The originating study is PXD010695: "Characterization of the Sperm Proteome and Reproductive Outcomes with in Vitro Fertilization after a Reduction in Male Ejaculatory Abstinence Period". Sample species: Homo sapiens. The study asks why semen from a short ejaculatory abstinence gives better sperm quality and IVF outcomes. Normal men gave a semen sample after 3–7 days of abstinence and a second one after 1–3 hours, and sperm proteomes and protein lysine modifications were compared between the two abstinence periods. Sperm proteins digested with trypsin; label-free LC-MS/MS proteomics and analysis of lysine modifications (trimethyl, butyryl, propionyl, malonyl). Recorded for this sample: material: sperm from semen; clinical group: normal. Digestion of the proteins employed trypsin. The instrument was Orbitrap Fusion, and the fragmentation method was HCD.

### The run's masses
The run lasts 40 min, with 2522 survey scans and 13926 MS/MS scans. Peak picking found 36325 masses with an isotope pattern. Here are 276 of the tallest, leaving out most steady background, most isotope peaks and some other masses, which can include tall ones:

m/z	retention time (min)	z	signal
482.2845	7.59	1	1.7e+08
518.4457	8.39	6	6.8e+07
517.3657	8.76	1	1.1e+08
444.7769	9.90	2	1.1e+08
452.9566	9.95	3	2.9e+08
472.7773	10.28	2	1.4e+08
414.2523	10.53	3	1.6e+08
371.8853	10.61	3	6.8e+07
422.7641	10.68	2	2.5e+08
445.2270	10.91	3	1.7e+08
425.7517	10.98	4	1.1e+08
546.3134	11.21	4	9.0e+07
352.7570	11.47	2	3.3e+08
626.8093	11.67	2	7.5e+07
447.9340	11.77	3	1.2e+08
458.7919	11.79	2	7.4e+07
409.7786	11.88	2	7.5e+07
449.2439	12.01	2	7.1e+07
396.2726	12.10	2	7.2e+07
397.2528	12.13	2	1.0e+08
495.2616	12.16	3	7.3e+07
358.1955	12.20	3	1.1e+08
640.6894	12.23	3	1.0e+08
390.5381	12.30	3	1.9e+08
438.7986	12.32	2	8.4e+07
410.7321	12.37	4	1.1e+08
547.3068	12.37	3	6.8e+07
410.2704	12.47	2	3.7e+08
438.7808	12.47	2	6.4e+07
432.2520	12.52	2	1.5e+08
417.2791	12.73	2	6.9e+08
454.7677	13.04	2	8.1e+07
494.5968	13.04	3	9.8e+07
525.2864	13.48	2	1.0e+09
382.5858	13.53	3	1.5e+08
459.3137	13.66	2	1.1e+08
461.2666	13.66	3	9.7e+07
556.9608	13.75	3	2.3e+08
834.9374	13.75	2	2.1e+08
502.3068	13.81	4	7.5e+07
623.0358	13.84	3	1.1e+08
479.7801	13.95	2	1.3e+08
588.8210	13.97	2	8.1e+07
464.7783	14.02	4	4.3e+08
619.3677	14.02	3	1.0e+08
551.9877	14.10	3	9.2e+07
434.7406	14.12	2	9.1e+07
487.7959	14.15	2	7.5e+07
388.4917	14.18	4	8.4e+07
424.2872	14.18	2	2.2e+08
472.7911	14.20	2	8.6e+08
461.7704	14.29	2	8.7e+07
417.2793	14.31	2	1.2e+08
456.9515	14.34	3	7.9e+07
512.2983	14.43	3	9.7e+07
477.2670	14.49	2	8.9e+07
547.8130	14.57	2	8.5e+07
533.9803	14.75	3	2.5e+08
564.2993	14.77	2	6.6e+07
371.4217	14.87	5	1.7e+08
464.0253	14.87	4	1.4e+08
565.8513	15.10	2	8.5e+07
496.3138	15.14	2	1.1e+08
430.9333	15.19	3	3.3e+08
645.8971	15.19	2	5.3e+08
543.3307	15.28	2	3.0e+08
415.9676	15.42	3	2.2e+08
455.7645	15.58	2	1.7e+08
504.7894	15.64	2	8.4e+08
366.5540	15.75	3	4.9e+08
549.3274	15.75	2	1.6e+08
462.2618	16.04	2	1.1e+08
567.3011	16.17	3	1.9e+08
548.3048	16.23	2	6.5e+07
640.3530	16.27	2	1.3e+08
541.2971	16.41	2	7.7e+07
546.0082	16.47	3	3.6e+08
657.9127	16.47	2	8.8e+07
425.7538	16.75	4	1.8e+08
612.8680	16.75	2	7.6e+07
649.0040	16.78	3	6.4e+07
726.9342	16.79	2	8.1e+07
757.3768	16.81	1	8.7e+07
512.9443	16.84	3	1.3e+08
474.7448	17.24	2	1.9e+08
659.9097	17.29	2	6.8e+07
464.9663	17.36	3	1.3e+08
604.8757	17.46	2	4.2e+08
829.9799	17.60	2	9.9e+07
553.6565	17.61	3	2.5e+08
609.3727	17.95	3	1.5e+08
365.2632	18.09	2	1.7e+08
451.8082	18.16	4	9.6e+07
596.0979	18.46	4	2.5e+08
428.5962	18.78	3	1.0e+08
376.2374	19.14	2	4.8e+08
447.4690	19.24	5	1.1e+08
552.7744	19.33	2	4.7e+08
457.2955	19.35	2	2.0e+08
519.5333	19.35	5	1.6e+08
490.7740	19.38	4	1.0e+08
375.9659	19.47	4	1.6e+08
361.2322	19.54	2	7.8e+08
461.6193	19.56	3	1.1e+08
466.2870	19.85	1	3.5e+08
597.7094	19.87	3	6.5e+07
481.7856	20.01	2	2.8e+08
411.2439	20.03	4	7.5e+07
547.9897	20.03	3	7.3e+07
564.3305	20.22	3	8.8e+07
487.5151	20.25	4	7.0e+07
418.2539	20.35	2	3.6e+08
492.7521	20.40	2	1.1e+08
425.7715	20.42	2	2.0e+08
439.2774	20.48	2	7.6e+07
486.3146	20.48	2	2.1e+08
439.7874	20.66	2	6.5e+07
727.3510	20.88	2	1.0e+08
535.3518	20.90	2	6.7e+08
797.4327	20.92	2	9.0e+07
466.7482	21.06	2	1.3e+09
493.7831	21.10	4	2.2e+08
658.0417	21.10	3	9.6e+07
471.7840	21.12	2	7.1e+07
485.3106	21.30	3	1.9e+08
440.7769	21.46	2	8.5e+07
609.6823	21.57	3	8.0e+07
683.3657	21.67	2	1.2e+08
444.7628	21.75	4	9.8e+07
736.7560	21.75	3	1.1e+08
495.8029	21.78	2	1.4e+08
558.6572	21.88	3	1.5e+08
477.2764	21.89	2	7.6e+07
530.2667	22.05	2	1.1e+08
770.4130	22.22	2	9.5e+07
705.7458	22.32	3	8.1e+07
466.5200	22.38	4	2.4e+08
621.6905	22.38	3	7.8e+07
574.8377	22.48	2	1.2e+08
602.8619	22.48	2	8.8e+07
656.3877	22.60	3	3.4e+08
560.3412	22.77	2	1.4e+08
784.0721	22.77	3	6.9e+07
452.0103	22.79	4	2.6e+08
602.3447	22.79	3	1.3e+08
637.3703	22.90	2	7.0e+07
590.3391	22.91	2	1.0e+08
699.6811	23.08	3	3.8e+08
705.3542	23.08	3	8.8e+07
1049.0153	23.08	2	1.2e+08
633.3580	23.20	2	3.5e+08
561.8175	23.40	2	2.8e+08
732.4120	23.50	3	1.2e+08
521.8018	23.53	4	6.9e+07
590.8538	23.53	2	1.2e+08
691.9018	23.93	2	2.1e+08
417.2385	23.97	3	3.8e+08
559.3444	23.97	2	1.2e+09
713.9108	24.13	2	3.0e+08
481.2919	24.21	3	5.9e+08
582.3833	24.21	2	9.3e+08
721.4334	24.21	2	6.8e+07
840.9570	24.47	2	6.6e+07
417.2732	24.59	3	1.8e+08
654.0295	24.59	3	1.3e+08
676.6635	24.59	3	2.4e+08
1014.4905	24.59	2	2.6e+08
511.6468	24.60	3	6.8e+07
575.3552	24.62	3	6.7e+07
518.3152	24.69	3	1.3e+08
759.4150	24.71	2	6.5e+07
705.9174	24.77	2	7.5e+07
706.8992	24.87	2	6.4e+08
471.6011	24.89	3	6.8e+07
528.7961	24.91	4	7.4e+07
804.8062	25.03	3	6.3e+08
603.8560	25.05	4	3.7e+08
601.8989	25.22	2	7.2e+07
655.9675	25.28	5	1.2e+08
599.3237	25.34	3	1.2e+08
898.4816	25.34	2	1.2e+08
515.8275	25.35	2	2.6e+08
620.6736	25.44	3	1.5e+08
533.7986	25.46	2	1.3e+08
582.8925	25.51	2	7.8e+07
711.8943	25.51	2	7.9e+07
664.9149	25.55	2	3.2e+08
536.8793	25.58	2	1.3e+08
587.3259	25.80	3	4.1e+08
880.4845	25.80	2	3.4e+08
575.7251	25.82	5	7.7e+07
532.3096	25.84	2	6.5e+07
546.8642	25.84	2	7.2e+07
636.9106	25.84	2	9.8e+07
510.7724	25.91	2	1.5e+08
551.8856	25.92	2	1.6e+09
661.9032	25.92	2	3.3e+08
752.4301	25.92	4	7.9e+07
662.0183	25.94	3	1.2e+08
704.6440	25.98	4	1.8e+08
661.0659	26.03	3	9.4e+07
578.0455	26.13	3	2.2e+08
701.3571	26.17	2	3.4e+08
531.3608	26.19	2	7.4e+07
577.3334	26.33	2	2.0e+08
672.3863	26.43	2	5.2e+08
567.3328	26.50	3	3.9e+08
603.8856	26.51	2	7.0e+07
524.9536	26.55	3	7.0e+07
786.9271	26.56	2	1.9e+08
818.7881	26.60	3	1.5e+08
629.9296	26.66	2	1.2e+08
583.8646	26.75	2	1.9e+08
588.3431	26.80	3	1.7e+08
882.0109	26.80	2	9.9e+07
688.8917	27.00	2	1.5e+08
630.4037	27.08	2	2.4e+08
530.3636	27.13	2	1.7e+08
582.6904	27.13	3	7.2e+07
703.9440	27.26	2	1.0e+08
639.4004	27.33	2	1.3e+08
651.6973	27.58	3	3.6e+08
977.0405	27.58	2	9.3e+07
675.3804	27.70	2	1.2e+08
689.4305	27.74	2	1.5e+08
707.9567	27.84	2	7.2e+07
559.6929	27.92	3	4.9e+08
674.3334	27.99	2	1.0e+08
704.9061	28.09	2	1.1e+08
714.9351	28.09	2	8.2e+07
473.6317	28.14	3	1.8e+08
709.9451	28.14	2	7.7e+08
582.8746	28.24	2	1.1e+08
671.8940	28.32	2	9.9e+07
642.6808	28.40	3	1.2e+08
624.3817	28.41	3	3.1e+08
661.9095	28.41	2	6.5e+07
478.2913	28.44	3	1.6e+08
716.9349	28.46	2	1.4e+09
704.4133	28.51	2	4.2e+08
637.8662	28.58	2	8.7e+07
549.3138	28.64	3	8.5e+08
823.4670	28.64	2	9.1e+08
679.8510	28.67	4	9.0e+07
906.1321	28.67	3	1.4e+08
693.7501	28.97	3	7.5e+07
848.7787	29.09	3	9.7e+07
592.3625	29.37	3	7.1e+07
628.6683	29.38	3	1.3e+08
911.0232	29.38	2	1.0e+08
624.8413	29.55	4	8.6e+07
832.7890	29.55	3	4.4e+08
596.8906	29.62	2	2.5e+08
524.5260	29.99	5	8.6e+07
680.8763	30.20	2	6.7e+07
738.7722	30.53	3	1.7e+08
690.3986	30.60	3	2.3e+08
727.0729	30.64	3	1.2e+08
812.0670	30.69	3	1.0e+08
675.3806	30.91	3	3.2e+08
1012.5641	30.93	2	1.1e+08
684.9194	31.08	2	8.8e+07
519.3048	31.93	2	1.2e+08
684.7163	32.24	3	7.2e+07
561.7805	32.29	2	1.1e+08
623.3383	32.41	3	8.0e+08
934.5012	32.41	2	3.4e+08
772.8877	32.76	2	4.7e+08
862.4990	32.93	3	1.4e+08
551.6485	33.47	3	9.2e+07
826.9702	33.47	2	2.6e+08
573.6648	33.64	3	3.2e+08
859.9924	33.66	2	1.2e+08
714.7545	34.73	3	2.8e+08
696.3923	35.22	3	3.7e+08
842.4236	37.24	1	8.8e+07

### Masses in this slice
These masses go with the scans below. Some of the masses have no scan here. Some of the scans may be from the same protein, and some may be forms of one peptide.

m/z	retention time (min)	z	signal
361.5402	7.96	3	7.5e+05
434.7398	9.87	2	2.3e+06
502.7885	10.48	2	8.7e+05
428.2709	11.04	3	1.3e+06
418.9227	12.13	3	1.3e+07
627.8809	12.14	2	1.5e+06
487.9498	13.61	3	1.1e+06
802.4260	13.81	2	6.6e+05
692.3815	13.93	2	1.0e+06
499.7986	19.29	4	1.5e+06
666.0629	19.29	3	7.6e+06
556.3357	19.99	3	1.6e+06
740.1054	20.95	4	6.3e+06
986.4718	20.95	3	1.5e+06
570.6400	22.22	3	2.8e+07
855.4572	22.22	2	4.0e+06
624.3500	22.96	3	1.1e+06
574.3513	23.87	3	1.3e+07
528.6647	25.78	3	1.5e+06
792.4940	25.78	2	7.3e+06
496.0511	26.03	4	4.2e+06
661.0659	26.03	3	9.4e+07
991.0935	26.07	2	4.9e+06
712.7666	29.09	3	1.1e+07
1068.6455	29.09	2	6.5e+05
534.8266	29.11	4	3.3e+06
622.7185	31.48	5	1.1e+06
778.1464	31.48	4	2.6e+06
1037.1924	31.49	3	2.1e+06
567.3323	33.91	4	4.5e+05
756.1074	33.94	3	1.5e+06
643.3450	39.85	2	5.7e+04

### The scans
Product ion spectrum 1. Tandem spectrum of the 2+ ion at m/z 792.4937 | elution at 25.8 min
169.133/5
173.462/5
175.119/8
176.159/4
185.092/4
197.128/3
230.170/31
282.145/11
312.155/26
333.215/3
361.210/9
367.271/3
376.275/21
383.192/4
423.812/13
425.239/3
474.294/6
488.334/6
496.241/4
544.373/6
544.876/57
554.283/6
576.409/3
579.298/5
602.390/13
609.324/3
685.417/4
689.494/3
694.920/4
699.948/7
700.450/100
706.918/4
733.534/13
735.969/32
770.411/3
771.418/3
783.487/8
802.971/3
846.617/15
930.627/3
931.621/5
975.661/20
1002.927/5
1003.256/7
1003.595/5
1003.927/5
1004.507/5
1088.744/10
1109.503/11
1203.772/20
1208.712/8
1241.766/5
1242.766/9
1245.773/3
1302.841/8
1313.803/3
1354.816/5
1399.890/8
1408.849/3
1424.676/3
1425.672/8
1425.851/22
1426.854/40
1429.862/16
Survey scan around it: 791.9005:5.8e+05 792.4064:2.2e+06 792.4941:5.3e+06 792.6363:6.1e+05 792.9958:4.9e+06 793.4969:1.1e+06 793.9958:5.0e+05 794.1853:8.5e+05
Top candidate: (+42.01)-AAPVDLELK(+229.16)K(+229.16) (near certain)
Source protein: Prefoldin subunit 1 (PFDN1, O60925)
Fragment assignments:
m/z 376.275: y1+
m/z 733.534: y2+
m/z 846.617: y3+
m/z 975.661: y4+
m/z 1088.744: y5+
m/z 544.876: y5++
m/z 1203.772: y6+
m/z 602.390: y6++
m/z 1302.841: y7+
m/z 1399.890: y8+
m/z 700.450: y8++
m/z 735.969: y9++
m/z 185.092: b2+
m/z 282.145: b3+
m/z 496.241: b5+
m/z 609.324: b6+
m/z 1208.712: b9+
m/z 783.487: parent-H2O++
m/z 169.133: internal-PV-CO
m/z 197.128: internal-PV
m/z 312.155: internal-PVD
m/z 383.192: internal-APVD
m/z 425.239: internal-PVDL
m/z 554.283: internal-PVDLE
m/z 230.170: cleaved tag

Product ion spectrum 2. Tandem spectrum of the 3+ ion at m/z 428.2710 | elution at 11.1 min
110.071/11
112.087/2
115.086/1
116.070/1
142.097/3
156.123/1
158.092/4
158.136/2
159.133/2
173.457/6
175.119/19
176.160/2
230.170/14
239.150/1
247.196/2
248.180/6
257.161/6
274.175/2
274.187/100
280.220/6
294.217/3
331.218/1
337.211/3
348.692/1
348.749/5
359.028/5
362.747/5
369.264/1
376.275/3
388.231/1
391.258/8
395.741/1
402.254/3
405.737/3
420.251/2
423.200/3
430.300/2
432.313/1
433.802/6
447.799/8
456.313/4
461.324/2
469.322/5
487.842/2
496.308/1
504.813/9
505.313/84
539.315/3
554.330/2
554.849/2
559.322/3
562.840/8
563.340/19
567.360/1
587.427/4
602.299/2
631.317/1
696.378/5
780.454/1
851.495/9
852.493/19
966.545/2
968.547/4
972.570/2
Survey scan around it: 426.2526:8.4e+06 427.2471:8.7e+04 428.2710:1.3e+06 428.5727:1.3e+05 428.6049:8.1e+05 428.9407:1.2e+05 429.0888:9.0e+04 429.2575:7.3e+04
Top candidate: (+229.16)-K(+229.16)HGIDVR (near certain)
Source protein: Mth938 domain-containing protein (AAMDC, Q9H7C9)
Fragment assignments:
m/z 175.119: y1+
m/z 274.187: y2+
m/z 559.322: y5+
m/z 696.378: y6+
m/z 348.692: y6++
m/z 587.427: b1+
m/z 294.217: b1++
m/z 362.747: b2++
m/z 391.258: b3++
m/z 447.799: b4++
m/z 505.313: b5++
m/z 554.849: b6++
m/z 158.092: y1-NH3+
m/z 257.161: y2-NH3+
m/z 496.308: b5-H2O++
m/z 423.200: internal-HGID
m/z 110.071: Imm-H
m/z 112.087: Imm-R-NH3
m/z 230.170: cleaved tag

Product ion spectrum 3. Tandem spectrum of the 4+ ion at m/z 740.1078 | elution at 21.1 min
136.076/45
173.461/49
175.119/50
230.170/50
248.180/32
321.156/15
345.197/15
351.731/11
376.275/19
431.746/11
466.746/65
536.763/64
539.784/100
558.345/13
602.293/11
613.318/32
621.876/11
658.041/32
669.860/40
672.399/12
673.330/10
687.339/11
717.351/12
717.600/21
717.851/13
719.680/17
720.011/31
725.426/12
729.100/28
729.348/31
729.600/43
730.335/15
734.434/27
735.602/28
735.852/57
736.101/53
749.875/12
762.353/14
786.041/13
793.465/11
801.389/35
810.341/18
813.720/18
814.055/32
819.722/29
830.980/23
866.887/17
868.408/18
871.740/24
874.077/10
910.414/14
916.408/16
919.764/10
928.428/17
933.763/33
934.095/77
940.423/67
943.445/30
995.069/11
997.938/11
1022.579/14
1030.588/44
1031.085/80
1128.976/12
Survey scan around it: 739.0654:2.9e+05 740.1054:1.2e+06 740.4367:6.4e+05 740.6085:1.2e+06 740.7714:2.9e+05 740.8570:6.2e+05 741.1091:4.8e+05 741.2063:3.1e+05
Top candidate: (+229.16)-DK(+229.16)C(+57.02)TDFLC(+57.02)SNADRDQATYYR (near certain)
Source protein: GLIPR1-like protein 2 (GLIPR1L2, Q4G1C9)
Fragment assignments:
m/z 175.119: y1+
m/z 602.293: y4+
m/z 673.330: y5+
m/z 801.389: y6+
m/z 916.408: y7+
m/z 536.763: y8++
m/z 730.335: y12++
m/z 810.341: y13++
m/z 866.887: y14++
m/z 940.423: y15++
m/z 997.938: y16++
m/z 871.740: y19+++
m/z 345.197: b1+
m/z 351.731: b2++
m/z 431.746: b3++
m/z 539.784: b5++
m/z 613.318: b6++
m/z 669.860: b7++
m/z 749.875: b8++
m/z 943.445: b12++
m/z 719.680: b14+++
m/z 786.041: b16+++
m/z 819.722: b17+++
m/z 874.077: b18+++
m/z 928.428: b19+++
m/z 321.156: y2-NH3+
m/z 735.602: parent-H2O++++
m/z 735.852: parent-NH3++++
m/z 136.076: Imm-Y
m/z 230.170: cleaved tag
m/z 720.011: b14+++ iso1
m/z 736.101: parent-NH3++++ iso1

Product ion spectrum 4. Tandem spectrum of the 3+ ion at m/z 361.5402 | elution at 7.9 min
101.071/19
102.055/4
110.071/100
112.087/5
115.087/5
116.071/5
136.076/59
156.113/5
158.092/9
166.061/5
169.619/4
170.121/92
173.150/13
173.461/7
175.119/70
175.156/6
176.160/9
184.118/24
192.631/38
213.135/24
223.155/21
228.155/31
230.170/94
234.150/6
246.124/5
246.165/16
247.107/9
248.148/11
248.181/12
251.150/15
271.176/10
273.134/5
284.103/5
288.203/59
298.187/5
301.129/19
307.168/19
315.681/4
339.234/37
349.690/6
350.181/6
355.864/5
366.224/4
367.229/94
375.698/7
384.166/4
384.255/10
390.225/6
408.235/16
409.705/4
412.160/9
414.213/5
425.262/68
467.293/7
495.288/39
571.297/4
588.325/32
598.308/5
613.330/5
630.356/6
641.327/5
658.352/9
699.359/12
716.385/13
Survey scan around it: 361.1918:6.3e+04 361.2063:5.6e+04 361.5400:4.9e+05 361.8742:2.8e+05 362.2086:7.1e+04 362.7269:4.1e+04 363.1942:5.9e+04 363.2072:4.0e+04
Top candidate: no confident match

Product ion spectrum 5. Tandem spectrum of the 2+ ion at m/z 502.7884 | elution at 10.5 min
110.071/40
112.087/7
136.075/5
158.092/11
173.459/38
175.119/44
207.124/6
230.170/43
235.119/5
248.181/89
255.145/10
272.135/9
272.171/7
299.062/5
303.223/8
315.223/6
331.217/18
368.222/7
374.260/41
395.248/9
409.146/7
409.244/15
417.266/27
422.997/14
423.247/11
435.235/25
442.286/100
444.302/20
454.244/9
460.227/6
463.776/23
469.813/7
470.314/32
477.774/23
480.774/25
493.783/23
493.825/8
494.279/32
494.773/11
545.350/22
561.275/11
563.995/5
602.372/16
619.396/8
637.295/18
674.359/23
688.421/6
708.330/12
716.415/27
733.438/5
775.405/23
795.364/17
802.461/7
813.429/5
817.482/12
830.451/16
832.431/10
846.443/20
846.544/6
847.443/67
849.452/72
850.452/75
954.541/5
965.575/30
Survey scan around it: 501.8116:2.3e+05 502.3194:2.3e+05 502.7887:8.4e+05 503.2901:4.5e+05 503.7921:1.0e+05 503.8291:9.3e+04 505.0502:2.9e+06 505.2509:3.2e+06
Top candidate: (+229.16)-TLTGNNR (near certain)
Source protein: Zona pellucida-binding protein 2 (ZPBP2, Q6X784)
Fragment assignments:
m/z 175.119: y1+
m/z 460.227: y4+
m/z 561.275: y5+
m/z 674.359: y6+
m/z 331.217: b1+
m/z 444.302: b2+
m/z 545.350: b3+
m/z 602.372: b4+
m/z 716.415: b5+
m/z 830.451: b6+
m/z 158.092: y1-NH3+
m/z 272.135: y2-NH3+
m/z 813.429: b6-NH3+
m/z 303.223: a1+
m/z 688.421: a5+
m/z 802.461: a6+
m/z 493.783: parent-H2O++
m/z 494.279: parent-NH3++
m/z 112.087: Imm-R-NH3
m/z 230.170: cleaved tag

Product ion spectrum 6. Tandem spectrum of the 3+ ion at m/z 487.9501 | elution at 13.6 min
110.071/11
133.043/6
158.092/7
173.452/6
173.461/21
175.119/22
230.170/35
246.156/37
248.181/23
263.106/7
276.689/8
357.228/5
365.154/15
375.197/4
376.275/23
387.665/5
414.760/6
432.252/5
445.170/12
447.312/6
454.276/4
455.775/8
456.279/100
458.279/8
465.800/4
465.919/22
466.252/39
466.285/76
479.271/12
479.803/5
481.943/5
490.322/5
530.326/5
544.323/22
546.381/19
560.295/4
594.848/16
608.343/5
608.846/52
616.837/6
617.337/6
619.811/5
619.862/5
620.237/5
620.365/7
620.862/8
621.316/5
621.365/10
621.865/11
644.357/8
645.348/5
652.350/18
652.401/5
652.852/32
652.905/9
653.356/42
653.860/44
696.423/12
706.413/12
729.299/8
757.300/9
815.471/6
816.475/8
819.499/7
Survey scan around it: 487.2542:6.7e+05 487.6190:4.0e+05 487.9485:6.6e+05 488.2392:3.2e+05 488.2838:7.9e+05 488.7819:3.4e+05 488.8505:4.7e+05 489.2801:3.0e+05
Top candidate: (+229.16)-LK(+229.16)EEEEAR (near certain)
Source protein: Dynein axonemal intermediate chain 7 (DNAI7, Q6TDU7)
Fragment assignments:
m/z 175.119: y1+
m/z 246.156: y2+
m/z 375.197: y3+
m/z 560.295: y7++
m/z 479.803: b4++
m/z 544.323: b5++
m/z 608.846: b6++
m/z 644.357: b7++
m/z 158.092: y1-NH3+
m/z 481.943: parent-H2O+++
m/z 230.170: cleaved tag

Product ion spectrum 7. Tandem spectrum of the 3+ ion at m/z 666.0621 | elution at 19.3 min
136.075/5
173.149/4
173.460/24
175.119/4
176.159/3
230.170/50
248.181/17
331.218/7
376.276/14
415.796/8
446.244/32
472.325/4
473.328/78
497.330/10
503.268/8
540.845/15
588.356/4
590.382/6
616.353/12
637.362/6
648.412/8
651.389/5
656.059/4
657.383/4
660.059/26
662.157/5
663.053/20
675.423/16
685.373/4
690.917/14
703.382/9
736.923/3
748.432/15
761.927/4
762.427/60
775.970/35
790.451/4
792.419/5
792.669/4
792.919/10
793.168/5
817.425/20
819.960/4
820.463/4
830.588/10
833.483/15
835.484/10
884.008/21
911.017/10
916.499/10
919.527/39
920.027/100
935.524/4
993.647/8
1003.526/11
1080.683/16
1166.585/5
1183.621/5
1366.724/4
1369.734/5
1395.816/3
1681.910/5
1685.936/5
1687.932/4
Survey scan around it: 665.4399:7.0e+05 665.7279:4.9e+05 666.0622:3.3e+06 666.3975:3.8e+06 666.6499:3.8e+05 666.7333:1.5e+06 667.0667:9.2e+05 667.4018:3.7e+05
Top candidate: (+229.16)-TDGISNVSYK(+229.16)PK(+229.16) (near certain)
Source protein: Dynein axonemal intermediate chain 7 (DNAI7, Q6TDU7)
Fragment assignments:
m/z 376.276: y1+
m/z 473.328: y2+
m/z 830.588: y3+
m/z 415.796: y3++
m/z 993.647: y4+
m/z 497.330: y4++
m/z 1080.683: y5+
m/z 540.845: y5++
m/z 590.382: y6++
m/z 690.917: y8++
m/z 775.970: y10++
m/z 833.483: y11++
m/z 331.218: b1+
m/z 446.244: b2+
m/z 503.268: b3+
m/z 616.353: b4+
m/z 703.382: b5+
m/z 817.425: b6+
m/z 916.499: b7+
m/z 1003.526: b8+
m/z 1166.585: b9+
m/z 762.427: b10++
m/z 685.373: b5-H2O+
m/z 588.356: a4+
m/z 660.059: parent-H2O+++
m/z 136.075: Imm-Y
m/z 230.170: cleaved tag

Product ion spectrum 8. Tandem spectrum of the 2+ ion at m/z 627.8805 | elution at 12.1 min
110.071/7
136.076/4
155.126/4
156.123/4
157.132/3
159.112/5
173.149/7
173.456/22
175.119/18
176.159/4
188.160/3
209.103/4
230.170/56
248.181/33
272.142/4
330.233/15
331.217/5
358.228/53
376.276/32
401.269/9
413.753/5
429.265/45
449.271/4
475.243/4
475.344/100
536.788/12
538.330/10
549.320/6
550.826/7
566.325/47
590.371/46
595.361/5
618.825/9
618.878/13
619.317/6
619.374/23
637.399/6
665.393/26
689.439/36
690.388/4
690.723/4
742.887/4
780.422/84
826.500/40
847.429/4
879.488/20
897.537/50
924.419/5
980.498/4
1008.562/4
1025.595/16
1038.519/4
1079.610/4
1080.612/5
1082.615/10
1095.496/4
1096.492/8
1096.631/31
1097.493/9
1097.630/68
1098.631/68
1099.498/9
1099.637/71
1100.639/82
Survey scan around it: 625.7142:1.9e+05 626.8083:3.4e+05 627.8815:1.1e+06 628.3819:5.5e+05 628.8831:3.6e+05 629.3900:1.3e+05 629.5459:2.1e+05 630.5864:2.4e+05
Top candidate: (+229.16)-QAHVDVK(+229.16) (near certain)
Source protein: Succinate--CoA ligase [ADP-forming] subunit beta, mitochondrial (SUCLA2, Q9P2R7)
Fragment assignments:
m/z 376.276: y1+
m/z 475.344: y2+
m/z 590.371: y3+
m/z 689.439: y4+
m/z 826.500: y5+
m/z 413.753: y5++
m/z 897.537: y6+
m/z 449.271: y6++
m/z 358.228: b1+
m/z 429.265: b2+
m/z 566.325: b3+
m/z 665.393: b4+
m/z 780.422: b5+
m/z 879.488: b6+
m/z 330.233: a1+
m/z 401.269: a2+
m/z 538.330: a3+
m/z 637.399: a4+
m/z 618.878: parent-H2O++
m/z 619.374: parent-NH3++
m/z 209.103: internal-AH
m/z 110.071: Imm-H
m/z 230.170: cleaved tag

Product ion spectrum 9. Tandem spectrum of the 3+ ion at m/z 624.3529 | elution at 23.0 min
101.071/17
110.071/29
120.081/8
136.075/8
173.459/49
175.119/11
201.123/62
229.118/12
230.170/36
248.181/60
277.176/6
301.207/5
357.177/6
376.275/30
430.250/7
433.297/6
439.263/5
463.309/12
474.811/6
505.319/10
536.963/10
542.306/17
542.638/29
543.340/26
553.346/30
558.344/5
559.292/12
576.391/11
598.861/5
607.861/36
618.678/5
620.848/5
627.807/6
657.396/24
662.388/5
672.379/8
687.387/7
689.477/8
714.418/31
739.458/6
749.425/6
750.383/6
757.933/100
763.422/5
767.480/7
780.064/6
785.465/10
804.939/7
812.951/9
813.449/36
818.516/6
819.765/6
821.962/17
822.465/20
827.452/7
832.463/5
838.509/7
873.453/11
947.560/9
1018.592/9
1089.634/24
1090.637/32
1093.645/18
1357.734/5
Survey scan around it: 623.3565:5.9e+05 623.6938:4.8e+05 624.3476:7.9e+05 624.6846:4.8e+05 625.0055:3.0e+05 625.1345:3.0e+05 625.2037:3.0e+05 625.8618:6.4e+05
Top candidate: no confident match

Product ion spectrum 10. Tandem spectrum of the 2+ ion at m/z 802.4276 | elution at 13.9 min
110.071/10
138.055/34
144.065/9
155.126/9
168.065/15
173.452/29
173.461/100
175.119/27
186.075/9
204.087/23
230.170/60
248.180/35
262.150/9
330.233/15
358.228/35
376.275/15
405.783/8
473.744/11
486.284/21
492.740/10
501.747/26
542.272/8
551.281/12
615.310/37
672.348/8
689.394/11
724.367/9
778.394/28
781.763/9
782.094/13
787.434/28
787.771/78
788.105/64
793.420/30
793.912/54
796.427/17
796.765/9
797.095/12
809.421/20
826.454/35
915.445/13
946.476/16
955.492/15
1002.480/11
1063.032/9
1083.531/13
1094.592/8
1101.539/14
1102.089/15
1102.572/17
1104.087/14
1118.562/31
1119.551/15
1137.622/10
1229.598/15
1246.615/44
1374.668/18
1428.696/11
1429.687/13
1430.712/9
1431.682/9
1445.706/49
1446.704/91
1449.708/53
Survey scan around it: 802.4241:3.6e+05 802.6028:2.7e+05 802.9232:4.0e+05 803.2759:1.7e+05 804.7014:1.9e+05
Top candidate: (+229.16)-QQYEHSVQISR (near certain)
Source protein: SEC14-like protein 2 (SEC14L2, O76054)
Fragment assignments:
m/z 175.119: y1+
m/z 262.150: y2+
m/z 689.394: y6+
m/z 826.454: y7+
m/z 955.492: y8+
m/z 1118.562: y9+
m/z 1246.615: y10+
m/z 358.228: b1+
m/z 486.284: b2+
m/z 778.394: b4+
m/z 915.445: b5+
m/z 1002.480: b6+
m/z 501.747: b6++
m/z 1101.539: b7+
m/z 551.281: b7++
m/z 1229.598: b8+
m/z 615.310: b8++
m/z 809.421: y7-NH3+
m/z 492.740: b6-H2O++
m/z 1083.531: b7-H2O+
m/z 542.272: b7-H2O++
m/z 330.233: a1+
m/z 793.420: parent-H2O++
m/z 793.912: parent-NH3++
m/z 110.071: Imm-H
m/z 230.170: cleaved tag

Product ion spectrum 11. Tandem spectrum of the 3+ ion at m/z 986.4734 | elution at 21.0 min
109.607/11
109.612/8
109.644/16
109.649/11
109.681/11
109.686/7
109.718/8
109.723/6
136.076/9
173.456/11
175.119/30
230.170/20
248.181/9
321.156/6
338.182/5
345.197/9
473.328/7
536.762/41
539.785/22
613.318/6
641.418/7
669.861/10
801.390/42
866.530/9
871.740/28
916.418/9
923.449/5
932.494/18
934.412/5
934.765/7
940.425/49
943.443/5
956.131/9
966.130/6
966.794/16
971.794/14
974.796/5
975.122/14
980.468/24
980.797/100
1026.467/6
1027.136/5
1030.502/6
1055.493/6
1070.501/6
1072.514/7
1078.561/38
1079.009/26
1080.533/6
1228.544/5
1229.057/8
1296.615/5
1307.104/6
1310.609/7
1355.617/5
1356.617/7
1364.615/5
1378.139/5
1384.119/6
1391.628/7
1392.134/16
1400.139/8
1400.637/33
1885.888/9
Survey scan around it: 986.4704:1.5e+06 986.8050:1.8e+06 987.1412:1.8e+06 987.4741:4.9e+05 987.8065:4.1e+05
Same neutral mass as scan 3, in a different charge state and at about the same time. Recurring here: scan 3's b7++, b12++, y1+, y6+, y7+, y8++, y15++ and y19+++.
Top candidate: (+229.16)-DK(+229.16)C(+57.02)TDFLC(+57.02)SNADRDQATYYR (near certain)
Source protein: GLIPR1-like protein 2 (GLIPR1L2, Q4G1C9)
Fragment assignments:
m/z 175.119: y1+
m/z 338.182: y2+
m/z 801.390: y6+
m/z 916.418: y7+
m/z 1072.514: y8+
m/z 536.762: y8++
m/z 940.425: y15++
m/z 1307.104: y19++
m/z 871.740: y19+++
m/z 345.197: b1+
m/z 1078.561: b5+
m/z 539.785: b5++
m/z 613.318: b6++
m/z 669.861: b7++
m/z 1885.888: b12+
m/z 943.443: b12++
m/z 1079.009: b14++
m/z 1310.609: b18++
m/z 1392.134: b19++
m/z 321.156: y2-NH3+
m/z 1055.493: y8-NH3+
m/z 1070.501: b14-NH3++
m/z 980.468: parent-H2O+++
m/z 980.797: parent-NH3+++
m/z 136.076: Imm-Y
m/z 230.170: cleaved tag

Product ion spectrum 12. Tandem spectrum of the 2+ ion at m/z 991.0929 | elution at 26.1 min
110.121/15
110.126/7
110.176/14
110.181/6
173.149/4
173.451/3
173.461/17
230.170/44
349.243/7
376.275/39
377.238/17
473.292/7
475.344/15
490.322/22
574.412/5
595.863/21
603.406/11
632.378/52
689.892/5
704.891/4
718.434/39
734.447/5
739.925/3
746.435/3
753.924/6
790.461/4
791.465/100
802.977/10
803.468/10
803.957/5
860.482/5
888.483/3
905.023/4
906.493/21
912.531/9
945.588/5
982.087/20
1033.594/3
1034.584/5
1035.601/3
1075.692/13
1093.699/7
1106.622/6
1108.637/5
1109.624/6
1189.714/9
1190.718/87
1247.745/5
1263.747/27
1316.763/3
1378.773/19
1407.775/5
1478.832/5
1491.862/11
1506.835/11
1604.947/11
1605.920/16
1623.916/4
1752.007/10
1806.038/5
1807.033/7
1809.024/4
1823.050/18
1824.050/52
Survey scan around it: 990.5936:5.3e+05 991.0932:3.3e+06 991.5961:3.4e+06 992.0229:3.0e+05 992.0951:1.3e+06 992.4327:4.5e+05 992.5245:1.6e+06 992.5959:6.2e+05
Top candidate: (+229.16)-FLIDK(+229.16)N(+0.98)GC(+57.02)VVK(+229.16) (near certain)
Source protein: Phospholipid hydroperoxide glutathione peroxidase GPX4 (GPX4, P36969)
Fragment assignments:
m/z 376.275: y1+
m/z 475.344: y2+
m/z 574.412: y3+
m/z 734.447: y4+
m/z 791.465: y5+
m/z 906.493: y6+
m/z 1263.747: y7+
m/z 632.378: y7++
m/z 1378.773: y8+
m/z 689.892: y8++
m/z 1491.862: y9+
m/z 746.435: y9++
m/z 1604.947: y10+
m/z 802.977: y10++
m/z 377.238: b1+
m/z 490.322: b2+
m/z 603.406: b3+
m/z 718.434: b4+
m/z 1075.692: b5+
m/z 1190.718: b6+
m/z 595.863: b6++
m/z 1247.745: b7+
m/z 1407.775: b8+
m/z 1506.835: b9+
m/z 753.924: b9++
m/z 1605.920: b10+
m/z 349.243: a1+
m/z 982.087: parent-H2O++
m/z 473.292: internal-DK(+229.16)
m/z 230.170: cleaved tag

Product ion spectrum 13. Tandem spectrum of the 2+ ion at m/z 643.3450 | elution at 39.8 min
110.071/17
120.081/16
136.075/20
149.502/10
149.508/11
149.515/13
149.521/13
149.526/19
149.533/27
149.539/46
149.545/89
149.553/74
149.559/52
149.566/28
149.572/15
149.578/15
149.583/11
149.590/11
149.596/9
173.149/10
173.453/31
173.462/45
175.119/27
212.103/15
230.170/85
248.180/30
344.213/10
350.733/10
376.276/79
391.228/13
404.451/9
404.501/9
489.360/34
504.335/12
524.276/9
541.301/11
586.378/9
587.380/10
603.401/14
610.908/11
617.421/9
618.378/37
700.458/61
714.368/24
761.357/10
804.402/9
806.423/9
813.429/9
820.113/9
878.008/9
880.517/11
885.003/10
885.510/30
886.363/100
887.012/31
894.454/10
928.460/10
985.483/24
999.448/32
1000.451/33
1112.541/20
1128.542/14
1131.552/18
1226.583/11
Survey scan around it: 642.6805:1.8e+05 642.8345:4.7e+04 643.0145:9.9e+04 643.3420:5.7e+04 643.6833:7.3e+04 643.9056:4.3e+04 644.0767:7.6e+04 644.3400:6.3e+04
Top candidate: unknown
Part of the spectrum fits: (+229.16)-MYC(+57.02)SDLLNPNLK(+229.16)/3 at m/z 642.68, with y1+ 376.276, y2+ 489.360, b2+ 524.276, y3+ 603.401, y4+ 700.458, b5+ 886.363, b6+ 999.448, b8+ 1226.583

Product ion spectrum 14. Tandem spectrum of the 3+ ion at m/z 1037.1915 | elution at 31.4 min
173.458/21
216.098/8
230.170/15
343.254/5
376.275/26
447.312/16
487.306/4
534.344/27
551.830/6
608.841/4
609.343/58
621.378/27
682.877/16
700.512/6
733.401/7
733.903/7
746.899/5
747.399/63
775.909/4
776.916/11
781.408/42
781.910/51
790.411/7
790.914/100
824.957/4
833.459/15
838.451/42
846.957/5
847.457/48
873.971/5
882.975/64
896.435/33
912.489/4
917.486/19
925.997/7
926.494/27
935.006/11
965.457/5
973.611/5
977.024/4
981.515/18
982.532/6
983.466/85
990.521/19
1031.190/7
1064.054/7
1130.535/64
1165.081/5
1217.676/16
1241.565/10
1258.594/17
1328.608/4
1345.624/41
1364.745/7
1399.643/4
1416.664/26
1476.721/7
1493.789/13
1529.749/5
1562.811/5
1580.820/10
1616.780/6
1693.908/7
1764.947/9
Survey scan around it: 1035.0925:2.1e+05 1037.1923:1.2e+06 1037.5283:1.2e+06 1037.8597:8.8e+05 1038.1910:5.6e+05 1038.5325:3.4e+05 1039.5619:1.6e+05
Top candidate: (+229.16)-IK(+229.16)SGEEDFESLASQFSDC(+57.02)SSAK(+229.16) (near certain)
Source protein: Peptidyl-prolyl cis-trans isomerase NIMA-interacting 1 (PIN1, Q13526)
Fragment assignments:
m/z 376.275: y1+
m/z 447.312: y2+
m/z 534.344: y3+
m/z 621.378: y4+
m/z 781.408: y5+
m/z 896.435: y6+
m/z 983.466: y7+
m/z 1130.535: y8+
m/z 1258.594: y9+
m/z 1345.624: y10+
m/z 1416.664: y11+
m/z 1529.749: y12+
m/z 1616.780: y13+
m/z 343.254: b1+
m/z 700.512: b2+
m/z 973.611: b5+
m/z 487.306: b5++
m/z 551.830: b6++
m/z 1217.676: b7+
m/z 609.343: b7++
m/z 1364.745: b8+
m/z 682.877: b8++
m/z 1493.789: b9+
m/z 747.399: b9++
m/z 1580.820: b10+
m/z 790.914: b10++
m/z 1693.908: b11+
m/z 847.457: b11++
m/z 1764.947: b12+
m/z 882.975: b12++
m/z 926.494: b13++
m/z 990.521: b14++
m/z 1064.054: b15++
m/z 1165.081: b17++
m/z 965.457: y7-H2O+
m/z 1241.565: y9-NH3+
m/z 1328.608: y10-NH3+
m/z 1399.643: y11-NH3+
m/z 1562.811: b10-H2O+
m/z 781.910: b10-H2O++
m/z 838.451: b11-H2O++
m/z 873.971: b12-H2O++
m/z 917.486: b13-H2O++
m/z 981.515: b14-H2O++
m/z 1031.190: parent-H2O+++
m/z 216.098: internal-SQ
m/z 230.170: cleaved tag

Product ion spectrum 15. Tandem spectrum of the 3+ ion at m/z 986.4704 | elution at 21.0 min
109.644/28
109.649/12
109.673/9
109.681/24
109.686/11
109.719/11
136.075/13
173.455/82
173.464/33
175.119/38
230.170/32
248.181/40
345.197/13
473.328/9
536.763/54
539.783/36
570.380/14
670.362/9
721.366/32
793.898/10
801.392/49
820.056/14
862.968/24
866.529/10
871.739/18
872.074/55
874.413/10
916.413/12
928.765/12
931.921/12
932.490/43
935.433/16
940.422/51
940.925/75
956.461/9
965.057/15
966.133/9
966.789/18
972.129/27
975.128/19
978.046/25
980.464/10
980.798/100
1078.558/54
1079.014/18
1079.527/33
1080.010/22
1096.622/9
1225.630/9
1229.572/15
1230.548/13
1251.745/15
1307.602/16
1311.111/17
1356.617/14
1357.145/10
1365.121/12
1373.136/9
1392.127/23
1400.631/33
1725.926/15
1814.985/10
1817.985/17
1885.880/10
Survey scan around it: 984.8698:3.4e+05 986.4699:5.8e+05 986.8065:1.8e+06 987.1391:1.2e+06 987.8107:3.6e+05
Same precursor as scan 11 and at about the same time. Recurring here: that scan's b12+, b14++, y1+, y6+, y7+, y8++, y15++ and y19+++.
Top candidate: (+229.16)-DK(+229.16)C(+57.02)TDFLC(+57.02)SNADRDQATYYR (very likely)
Source protein: GLIPR1-like protein 2 (GLIPR1L2, Q4G1C9)
Fragment assignments:
m/z 175.119: y1+
m/z 801.392: y6+
m/z 916.413: y7+
m/z 536.763: y8++
m/z 940.422: y15++
m/z 871.739: y19+++
m/z 345.197: b1+
m/z 1078.558: b5+
m/z 539.783: b5++
m/z 1225.630: b6+
m/z 1885.880: b12+
m/z 1079.014: b14++
m/z 980.464: parent-H2O+++
m/z 980.798: parent-NH3+++
m/z 136.075: Imm-Y
m/z 230.170: cleaved tag
m/z 940.925: y15++ iso1

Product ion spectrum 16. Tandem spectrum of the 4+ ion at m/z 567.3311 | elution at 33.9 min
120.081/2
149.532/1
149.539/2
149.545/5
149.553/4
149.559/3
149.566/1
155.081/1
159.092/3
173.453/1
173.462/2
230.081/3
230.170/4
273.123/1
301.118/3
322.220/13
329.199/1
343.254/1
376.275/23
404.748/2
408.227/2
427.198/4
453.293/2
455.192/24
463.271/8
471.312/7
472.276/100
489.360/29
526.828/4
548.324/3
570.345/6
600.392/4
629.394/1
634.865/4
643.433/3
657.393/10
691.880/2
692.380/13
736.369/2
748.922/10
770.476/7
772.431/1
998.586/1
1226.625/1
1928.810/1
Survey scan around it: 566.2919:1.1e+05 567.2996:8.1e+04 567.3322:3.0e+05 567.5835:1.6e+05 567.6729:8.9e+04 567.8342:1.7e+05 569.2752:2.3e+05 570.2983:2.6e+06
Top candidate: (+229.16)-LQWLLDESFK(+229.16)GDK(+229.16) (near certain)
Source protein: Endoplasmic reticulum aminopeptidase 1 (ERAP1, Q9NZ08)
Fragment assignments:
m/z 376.275: y1+
m/z 548.324: y3+
m/z 453.293: y4++
m/z 526.828: y5++
m/z 570.345: y6++
m/z 634.865: y7++
m/z 692.380: y8++
m/z 748.922: y9++
m/z 343.254: b1+
m/z 471.312: b2+
m/z 657.393: b3+
m/z 770.476: b4+
m/z 998.586: b6+
m/z 629.394: a3+
m/z 120.081: Imm-F
m/z 159.092: Imm-W
m/z 230.170: cleaved tag

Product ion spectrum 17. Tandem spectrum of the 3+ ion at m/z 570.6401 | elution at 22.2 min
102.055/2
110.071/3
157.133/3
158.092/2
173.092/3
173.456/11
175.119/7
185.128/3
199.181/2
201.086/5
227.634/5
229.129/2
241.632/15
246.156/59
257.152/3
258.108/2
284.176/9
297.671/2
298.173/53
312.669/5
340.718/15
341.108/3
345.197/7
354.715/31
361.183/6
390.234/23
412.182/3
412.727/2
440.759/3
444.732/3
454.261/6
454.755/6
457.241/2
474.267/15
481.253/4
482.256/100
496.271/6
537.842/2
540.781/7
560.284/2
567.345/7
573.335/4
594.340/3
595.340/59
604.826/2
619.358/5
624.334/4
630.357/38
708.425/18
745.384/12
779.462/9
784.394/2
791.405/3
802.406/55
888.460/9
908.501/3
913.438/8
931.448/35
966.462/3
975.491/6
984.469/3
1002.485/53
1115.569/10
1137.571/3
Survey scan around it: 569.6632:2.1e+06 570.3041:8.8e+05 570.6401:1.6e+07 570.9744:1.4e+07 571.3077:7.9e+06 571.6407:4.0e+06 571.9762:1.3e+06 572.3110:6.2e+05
Top candidate: (+229.16)-DHLLAEGDGVLDAR (near certain)
Source protein: Profilin-3 (PFN3, P60673)
Fragment assignments:
m/z 175.119: y1+
m/z 246.156: y2+
m/z 361.183: y3+
m/z 474.267: y4+
m/z 573.335: y5+
m/z 630.357: y6+
m/z 745.384: y7+
m/z 802.406: y8+
m/z 931.448: y9+
m/z 1002.485: y10+
m/z 1115.569: y11+
m/z 345.197: b1+
m/z 482.256: b2+
m/z 241.632: b2++
m/z 595.340: b3+
m/z 298.173: b3++
m/z 708.425: b4+
m/z 354.715: b4++
m/z 779.462: b5+
m/z 390.234: b5++
m/z 908.501: b6+
m/z 454.755: b6++
m/z 540.781: b8++
m/z 1137.571: b9+
m/z 158.092: y1-NH3+
m/z 229.129: y2-NH3+
m/z 457.241: y4-NH3+
m/z 784.394: y8-H2O+
m/z 913.438: y9-H2O+
m/z 984.469: y10-H2O+
m/z 560.284: b9-H2O++
m/z 454.261: a2+
m/z 567.345: a3+
m/z 157.133: internal-LA-CO
m/z 173.092: internal-AE-CO
m/z 185.128: internal-LA
m/z 201.086: internal-AE
m/z 258.108: internal-AEG
m/z 102.055: Imm-E
m/z 110.071: Imm-H

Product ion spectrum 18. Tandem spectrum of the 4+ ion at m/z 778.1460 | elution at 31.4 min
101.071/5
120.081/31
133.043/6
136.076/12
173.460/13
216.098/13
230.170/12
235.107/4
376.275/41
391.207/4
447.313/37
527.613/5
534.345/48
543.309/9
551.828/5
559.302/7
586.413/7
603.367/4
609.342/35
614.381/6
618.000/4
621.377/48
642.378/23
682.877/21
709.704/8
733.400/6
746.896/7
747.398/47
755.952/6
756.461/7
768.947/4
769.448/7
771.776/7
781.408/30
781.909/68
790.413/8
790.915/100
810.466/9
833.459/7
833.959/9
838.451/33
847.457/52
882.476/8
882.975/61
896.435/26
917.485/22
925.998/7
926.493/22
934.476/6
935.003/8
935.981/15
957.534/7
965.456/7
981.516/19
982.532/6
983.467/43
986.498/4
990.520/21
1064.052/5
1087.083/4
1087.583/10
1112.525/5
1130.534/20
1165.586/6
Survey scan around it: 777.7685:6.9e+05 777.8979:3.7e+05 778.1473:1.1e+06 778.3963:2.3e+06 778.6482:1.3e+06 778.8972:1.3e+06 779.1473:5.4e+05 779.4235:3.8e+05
The same neutral mass as scan 14, in a different charge state and at about the same time. Recurring here: that scan's y1+, y2+, y3+, y4+, y5+, y6+, y7+ and y8+.
Top candidate: (+229.16)-IK(+229.16)SGEEDFESLASQFSDC(+57.02)SSAK(+229.16) (near certain)
Source protein: Peptidyl-prolyl cis-trans isomerase NIMA-interacting 1 (PIN1, Q13526)
Fragment assignments:
m/z 376.275: y1+
m/z 447.313: y2+
m/z 534.345: y3+
m/z 621.377: y4+
m/z 781.408: y5+
m/z 391.207: y5++
m/z 896.435: y6+
m/z 983.467: y7+
m/z 1130.534: y8+
m/z 551.828: b6++
m/z 609.342: b7++
m/z 682.877: b8++
m/z 747.398: b9++
m/z 790.915: b10++
m/z 847.457: b11++
m/z 882.975: b12++
m/z 926.493: b13++
m/z 990.520: b14++
m/z 1064.052: b15++
m/z 603.367: y4-H2O+
m/z 965.456: y7-H2O+
m/z 1112.525: y8-H2O+
m/z 781.909: b10-H2O++
m/z 838.451: b11-H2O++
m/z 917.485: b13-H2O++
m/z 981.516: b14-H2O++
m/z 216.098: internal-SQ
m/z 235.107: internal-FS
m/z 101.071: Imm-Q
m/z 120.081: Imm-F
m/z 133.043: Imm-C(cam)
m/z 230.170: cleaved tag

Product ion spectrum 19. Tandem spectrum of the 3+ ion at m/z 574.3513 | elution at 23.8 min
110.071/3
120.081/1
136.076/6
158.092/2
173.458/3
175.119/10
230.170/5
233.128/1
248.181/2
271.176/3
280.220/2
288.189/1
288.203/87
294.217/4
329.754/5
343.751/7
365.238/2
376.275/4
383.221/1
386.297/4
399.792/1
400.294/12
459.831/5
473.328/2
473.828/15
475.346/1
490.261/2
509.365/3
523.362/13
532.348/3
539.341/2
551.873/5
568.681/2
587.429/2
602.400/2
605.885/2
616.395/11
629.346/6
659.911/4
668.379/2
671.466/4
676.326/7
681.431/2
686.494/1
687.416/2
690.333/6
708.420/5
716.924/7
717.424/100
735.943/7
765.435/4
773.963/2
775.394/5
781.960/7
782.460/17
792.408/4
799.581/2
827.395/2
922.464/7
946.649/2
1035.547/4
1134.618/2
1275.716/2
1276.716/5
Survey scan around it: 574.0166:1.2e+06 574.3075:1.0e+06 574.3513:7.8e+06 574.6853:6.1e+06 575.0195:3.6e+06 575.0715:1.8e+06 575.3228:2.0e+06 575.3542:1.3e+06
Top candidate: (+229.16)-K(+229.16)VLFVGESDIR (near certain)
Source protein: HCLS1-binding protein 3 (HS1BP3, Q53T59)
Fragment assignments:
m/z 175.119: y1+
m/z 288.203: y2+
m/z 490.261: y4+
m/z 676.326: y6+
m/z 775.394: y7+
m/z 922.464: y8+
m/z 1035.547: y9+
m/z 1134.618: y10+
m/z 587.429: b1+
m/z 294.217: b1++
m/z 686.494: b2+
m/z 343.751: b2++
m/z 799.581: b3+
m/z 400.294: b3++
m/z 946.649: b4+
m/z 473.828: b4++
m/z 523.362: b5++
m/z 551.873: b6++
m/z 616.395: b7++
m/z 659.911: b8++
m/z 717.424: b9++
m/z 773.963: b10++
m/z 158.092: y1-NH3+
m/z 271.176: y2-NH3+
m/z 708.420: b9-H2O++
m/z 120.081: Imm-F
m/z 230.170: cleaved tag

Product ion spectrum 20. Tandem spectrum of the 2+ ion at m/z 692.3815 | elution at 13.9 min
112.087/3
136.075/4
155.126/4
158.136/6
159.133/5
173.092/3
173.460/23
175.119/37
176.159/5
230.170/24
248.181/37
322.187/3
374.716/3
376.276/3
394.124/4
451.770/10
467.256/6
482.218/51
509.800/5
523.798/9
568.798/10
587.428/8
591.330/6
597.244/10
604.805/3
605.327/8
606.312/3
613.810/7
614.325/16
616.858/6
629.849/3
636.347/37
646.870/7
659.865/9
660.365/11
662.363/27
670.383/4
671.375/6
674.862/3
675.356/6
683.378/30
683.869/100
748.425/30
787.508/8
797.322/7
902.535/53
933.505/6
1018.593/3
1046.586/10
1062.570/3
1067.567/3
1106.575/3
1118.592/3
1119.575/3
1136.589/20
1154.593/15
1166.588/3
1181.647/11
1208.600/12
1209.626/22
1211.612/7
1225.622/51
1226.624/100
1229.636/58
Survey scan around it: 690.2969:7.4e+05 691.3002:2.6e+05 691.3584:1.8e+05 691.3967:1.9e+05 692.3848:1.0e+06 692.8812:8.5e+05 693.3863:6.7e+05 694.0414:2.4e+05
Top candidate: (+229.16)-K(+229.16)AEDC(+57.02)FR (very likely)
Source protein: Xaa-Arg dipeptidase (PM20D2, Q8IYS1)
Fragment assignments:
m/z 175.119: y1+
m/z 322.187: y2+
m/z 482.218: y3+
m/z 597.244: y4+
m/z 797.322: y6+
m/z 587.428: b1+
m/z 787.508: b3+
m/z 902.535: b4+
m/z 451.770: b4++
m/z 1062.570: b5+
m/z 1209.626: b6+
m/z 683.869: parent-NH3++
m/z 112.087: Imm-R-NH3
m/z 230.170: cleaved tag

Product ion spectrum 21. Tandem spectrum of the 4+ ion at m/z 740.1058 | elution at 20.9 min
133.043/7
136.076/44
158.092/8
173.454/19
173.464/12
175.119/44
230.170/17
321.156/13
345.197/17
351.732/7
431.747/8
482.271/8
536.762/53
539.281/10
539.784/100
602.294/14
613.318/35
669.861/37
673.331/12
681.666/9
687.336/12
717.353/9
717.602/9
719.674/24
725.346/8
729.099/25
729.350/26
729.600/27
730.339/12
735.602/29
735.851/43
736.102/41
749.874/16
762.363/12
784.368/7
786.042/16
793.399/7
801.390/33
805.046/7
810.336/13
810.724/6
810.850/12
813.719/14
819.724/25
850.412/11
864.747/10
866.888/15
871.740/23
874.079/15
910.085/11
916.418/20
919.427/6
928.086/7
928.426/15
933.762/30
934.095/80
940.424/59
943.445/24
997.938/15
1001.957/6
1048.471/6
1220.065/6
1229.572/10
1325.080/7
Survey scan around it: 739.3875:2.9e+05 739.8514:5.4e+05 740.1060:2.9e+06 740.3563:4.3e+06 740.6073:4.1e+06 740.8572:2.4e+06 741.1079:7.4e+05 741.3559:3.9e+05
Same neutral mass as scan 11, at another charge and at about the same time. The peaks in common include scan 11's b7++, b12++, y1+, y6+, y7+, y8++, y15++ and y19+++.
Top candidate: (+229.16)-DK(+229.16)C(+57.02)TDFLC(+57.02)SNADRDQATYYR (near certain)
Source protein: GLIPR1-like protein 2 (GLIPR1L2, Q4G1C9)
Fragment assignments:
m/z 175.119: y1+
m/z 602.294: y4+
m/z 673.331: y5+
m/z 801.390: y6+
m/z 916.418: y7+
m/z 536.762: y8++
m/z 730.339: y12++
m/z 866.888: y14++
m/z 940.424: y15++
m/z 997.938: y16++
m/z 1048.471: y17++
m/z 871.740: y19+++
m/z 345.197: b1+
m/z 351.732: b2++
m/z 431.747: b3++
m/z 482.271: b4++
m/z 539.784: b5++
m/z 613.318: b6++
m/z 669.861: b7++
m/z 749.874: b8++
m/z 793.399: b9++
m/z 850.412: b10++
m/z 943.445: b12++
m/z 719.674: b14+++
m/z 762.363: b15+++
m/z 786.042: b16+++
m/z 819.724: b17+++
m/z 874.079: b18+++
m/z 928.426: b19+++
m/z 158.092: y1-NH3+
m/z 321.156: y2-NH3+
m/z 784.368: y6-NH3+
m/z 735.602: parent-H2O++++
m/z 735.851: parent-NH3++++
m/z 133.043: Imm-C(cam)
m/z 136.076: Imm-Y
m/z 230.170: cleaved tag
m/z 736.102: parent-NH3++++ iso1

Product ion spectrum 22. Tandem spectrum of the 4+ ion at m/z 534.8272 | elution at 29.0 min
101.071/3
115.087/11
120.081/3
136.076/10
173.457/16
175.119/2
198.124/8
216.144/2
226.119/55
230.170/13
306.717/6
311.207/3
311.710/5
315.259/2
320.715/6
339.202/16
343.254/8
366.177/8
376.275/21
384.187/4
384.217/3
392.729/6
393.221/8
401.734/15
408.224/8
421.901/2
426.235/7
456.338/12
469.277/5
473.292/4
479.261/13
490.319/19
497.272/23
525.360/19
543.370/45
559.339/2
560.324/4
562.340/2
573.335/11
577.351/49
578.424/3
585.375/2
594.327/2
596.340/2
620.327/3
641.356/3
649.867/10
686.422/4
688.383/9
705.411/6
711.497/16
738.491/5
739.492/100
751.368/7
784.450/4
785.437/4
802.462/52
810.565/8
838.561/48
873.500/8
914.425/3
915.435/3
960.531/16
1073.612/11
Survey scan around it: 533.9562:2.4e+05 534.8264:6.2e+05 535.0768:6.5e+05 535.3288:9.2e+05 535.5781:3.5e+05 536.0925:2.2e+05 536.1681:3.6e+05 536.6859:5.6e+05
Top candidate: (+229.16)-LLSPVVPQISAPQSNK(+229.16) (near certain)
Source protein: Nuclear pore complex protein Nup93 (NUP93, Q8N1F7)
Fragment assignments:
m/z 376.275: y1+
m/z 490.319: y2+
m/z 577.351: y3+
m/z 705.411: y4+
m/z 802.462: y5+
m/z 401.734: y5++
m/z 873.500: y6+
m/z 960.531: y7+
m/z 1073.612: y8+
m/z 649.867: y10++
m/z 343.254: b1+
m/z 456.338: b2+
m/z 543.370: b3+
m/z 739.492: b5+
m/z 838.561: b6+
m/z 473.292: y2-NH3+
m/z 559.339: y3-H2O+
m/z 560.324: y3-NH3+
m/z 688.383: y4-NH3+
m/z 784.450: y5-H2O+
m/z 785.437: y5-NH3+
m/z 392.729: y5-H2O++
m/z 393.221: y5-NH3++
m/z 641.356: y10-NH3++
m/z 525.360: b3-H2O+
m/z 315.259: a1+
m/z 711.497: a5+
m/z 810.565: a6+
m/z 198.124: internal-PQ-CO
m/z 226.119: internal-PQ
m/z 339.202: internal-PQI
m/z 384.187: internal-SAPQ
m/z 426.235: internal-PQIS
m/z 497.272: internal-PQISA
m/z 594.327: internal-PQISAP
m/z 101.071: Imm-Q
m/z 230.170: cleaved tag

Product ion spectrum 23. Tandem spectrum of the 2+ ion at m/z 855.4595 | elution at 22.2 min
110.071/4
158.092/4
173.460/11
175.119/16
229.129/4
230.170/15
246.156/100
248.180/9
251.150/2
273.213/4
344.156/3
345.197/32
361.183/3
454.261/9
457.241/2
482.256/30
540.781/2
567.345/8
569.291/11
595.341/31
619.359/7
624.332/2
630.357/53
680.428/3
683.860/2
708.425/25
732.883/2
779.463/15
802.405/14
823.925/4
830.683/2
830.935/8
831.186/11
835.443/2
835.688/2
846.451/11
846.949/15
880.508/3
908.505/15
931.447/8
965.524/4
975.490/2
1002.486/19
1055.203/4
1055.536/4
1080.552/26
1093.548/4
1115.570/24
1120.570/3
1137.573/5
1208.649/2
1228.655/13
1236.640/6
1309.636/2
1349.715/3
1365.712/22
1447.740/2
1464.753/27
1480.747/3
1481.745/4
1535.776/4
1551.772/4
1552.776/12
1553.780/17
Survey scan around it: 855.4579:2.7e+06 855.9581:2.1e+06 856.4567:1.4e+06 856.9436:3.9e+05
The same neutral mass as scan 17, at another charge and at about the same time. The peaks in common include scan 17's y1+, y2+, y3+, y6+, y8+, y9+, y10+ and y11+.
Top candidate: (+229.16)-DHLLAEGDGVLDAR (near certain)
Source protein: Profilin-3 (PFN3, P60673)
Fragment assignments:
m/z 175.119: y1+
m/z 246.156: y2+
m/z 361.183: y3+
m/z 630.357: y6+
m/z 802.405: y8+
m/z 931.447: y9+
m/z 1002.486: y10+
m/z 1115.570: y11+
m/z 1228.655: y12+
m/z 1365.712: y13+
m/z 345.197: b1+
m/z 482.256: b2+
m/z 595.341: b3+
m/z 708.425: b4+
m/z 779.463: b5+
m/z 908.505: b6+
m/z 965.524: b7+
m/z 1080.552: b8+
m/z 540.781: b8++
m/z 1137.573: b9+
m/z 569.291: b9++
m/z 1236.640: b10+
m/z 1349.715: b11+
m/z 1464.753: b12+
m/z 732.883: b12++
m/z 158.092: y1-NH3+
m/z 229.129: y2-NH3+
m/z 344.156: y3-NH3+
m/z 457.241: y4-NH3+
m/z 454.261: a2+
m/z 567.345: a3+
m/z 680.428: a4+
m/z 880.508: a6+
m/z 1208.649: a10+
m/z 846.451: parent-H2O++
m/z 846.949: parent-NH3++
m/z 251.150: internal-HL
m/z 110.071: Imm-H
m/z 230.170: cleaved tag

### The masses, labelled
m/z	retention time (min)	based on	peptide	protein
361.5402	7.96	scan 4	no label	-
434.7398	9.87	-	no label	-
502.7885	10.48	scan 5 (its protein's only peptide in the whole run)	(+229.16)-TLTGNNR	ZPBP2 (rests on one peptide)
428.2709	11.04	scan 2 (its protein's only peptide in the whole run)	(+229.16)-K(+229.16)HGIDVR	AAMDC (rests on one peptide)
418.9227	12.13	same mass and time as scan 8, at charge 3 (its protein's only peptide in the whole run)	(+229.16)-QAHVDVK(+229.16)	SUCLA2 (rests on one peptide)
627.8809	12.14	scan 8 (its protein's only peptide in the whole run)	(+229.16)-QAHVDVK(+229.16)	SUCLA2 (rests on one peptide)
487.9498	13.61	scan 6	(+229.16)-LK(+229.16)EEEEAR	DNAI7
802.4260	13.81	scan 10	(+229.16)-QQYEHSVQISR	SEC14L2
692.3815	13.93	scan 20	(+229.16)-K(+229.16)AEDC(+57.02)FR	PM20D2
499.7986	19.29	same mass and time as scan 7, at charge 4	(+229.16)-TDGISNVSYK(+229.16)PK(+229.16)	DNAI7
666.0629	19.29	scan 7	(+229.16)-TDGISNVSYK(+229.16)PK(+229.16)	DNAI7
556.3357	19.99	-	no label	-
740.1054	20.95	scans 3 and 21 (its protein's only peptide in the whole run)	(+229.16)-DK(+229.16)C(+57.02)TDFLC(+57.02)SNADRDQATYYR	GLIPR1L2 (rests on one peptide)
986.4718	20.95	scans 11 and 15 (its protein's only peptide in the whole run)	(+229.16)-DK(+229.16)C(+57.02)TDFLC(+57.02)SNADRDQATYYR	GLIPR1L2 (rests on one peptide)
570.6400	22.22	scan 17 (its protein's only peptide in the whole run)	(+229.16)-DHLLAEGDGVLDAR	PFN3 (rests on one peptide)
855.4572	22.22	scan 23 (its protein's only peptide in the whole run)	(+229.16)-DHLLAEGDGVLDAR	PFN3 (rests on one peptide)
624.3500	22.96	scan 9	no label	-
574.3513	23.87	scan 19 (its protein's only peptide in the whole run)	(+229.16)-K(+229.16)VLFVGESDIR	HS1BP3 (rests on one peptide)
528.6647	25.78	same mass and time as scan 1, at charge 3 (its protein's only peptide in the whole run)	(+42.01)-AAPVDLELK(+229.16)K(+229.16)	PFDN1 (rests on one peptide)
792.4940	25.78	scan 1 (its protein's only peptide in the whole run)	(+42.01)-AAPVDLELK(+229.16)K(+229.16)	PFDN1 (rests on one peptide)
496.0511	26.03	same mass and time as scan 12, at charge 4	(+229.16)-FLIDK(+229.16)N(+0.98)GC(+57.02)VVK(+229.16)	GPX4
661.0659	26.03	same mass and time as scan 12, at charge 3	(+229.16)-FLIDK(+229.16)N(+0.98)GC(+57.02)VVK(+229.16)	GPX4
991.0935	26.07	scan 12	(+229.16)-FLIDK(+229.16)N(+0.98)GC(+57.02)VVK(+229.16)	GPX4
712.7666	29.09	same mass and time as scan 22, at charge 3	(+229.16)-LLSPVVPQISAPQSNK(+229.16)	NUP93
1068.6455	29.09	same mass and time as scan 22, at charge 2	(+229.16)-LLSPVVPQISAPQSNK(+229.16)	NUP93
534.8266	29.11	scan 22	(+229.16)-LLSPVVPQISAPQSNK(+229.16)	NUP93
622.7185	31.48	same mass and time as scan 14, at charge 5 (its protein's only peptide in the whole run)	(+229.16)-IK(+229.16)SGEEDFESLASQFSDC(+57.02)SSAK(+229.16)	PIN1 (rests on one peptide)
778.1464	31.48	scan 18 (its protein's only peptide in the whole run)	(+229.16)-IK(+229.16)SGEEDFESLASQFSDC(+57.02)SSAK(+229.16)	PIN1 (rests on one peptide)
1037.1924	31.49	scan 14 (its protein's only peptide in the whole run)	(+229.16)-IK(+229.16)SGEEDFESLASQFSDC(+57.02)SSAK(+229.16)	PIN1 (rests on one peptide)
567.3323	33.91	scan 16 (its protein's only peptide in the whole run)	(+229.16)-LQWLLDESFK(+229.16)GDK(+229.16)	ERAP1 (rests on one peptide)
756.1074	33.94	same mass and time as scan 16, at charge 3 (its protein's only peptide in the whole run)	(+229.16)-LQWLLDESFK(+229.16)GDK(+229.16)	ERAP1 (rests on one peptide)
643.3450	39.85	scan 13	no label	-

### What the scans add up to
- Scans 6 and 7: 2 peptides of Dynein axonemal intermediate chain 7 (DNAI7, Q6TDU7). These scans cover residues 26-33 and 465-476 of its 716 residues.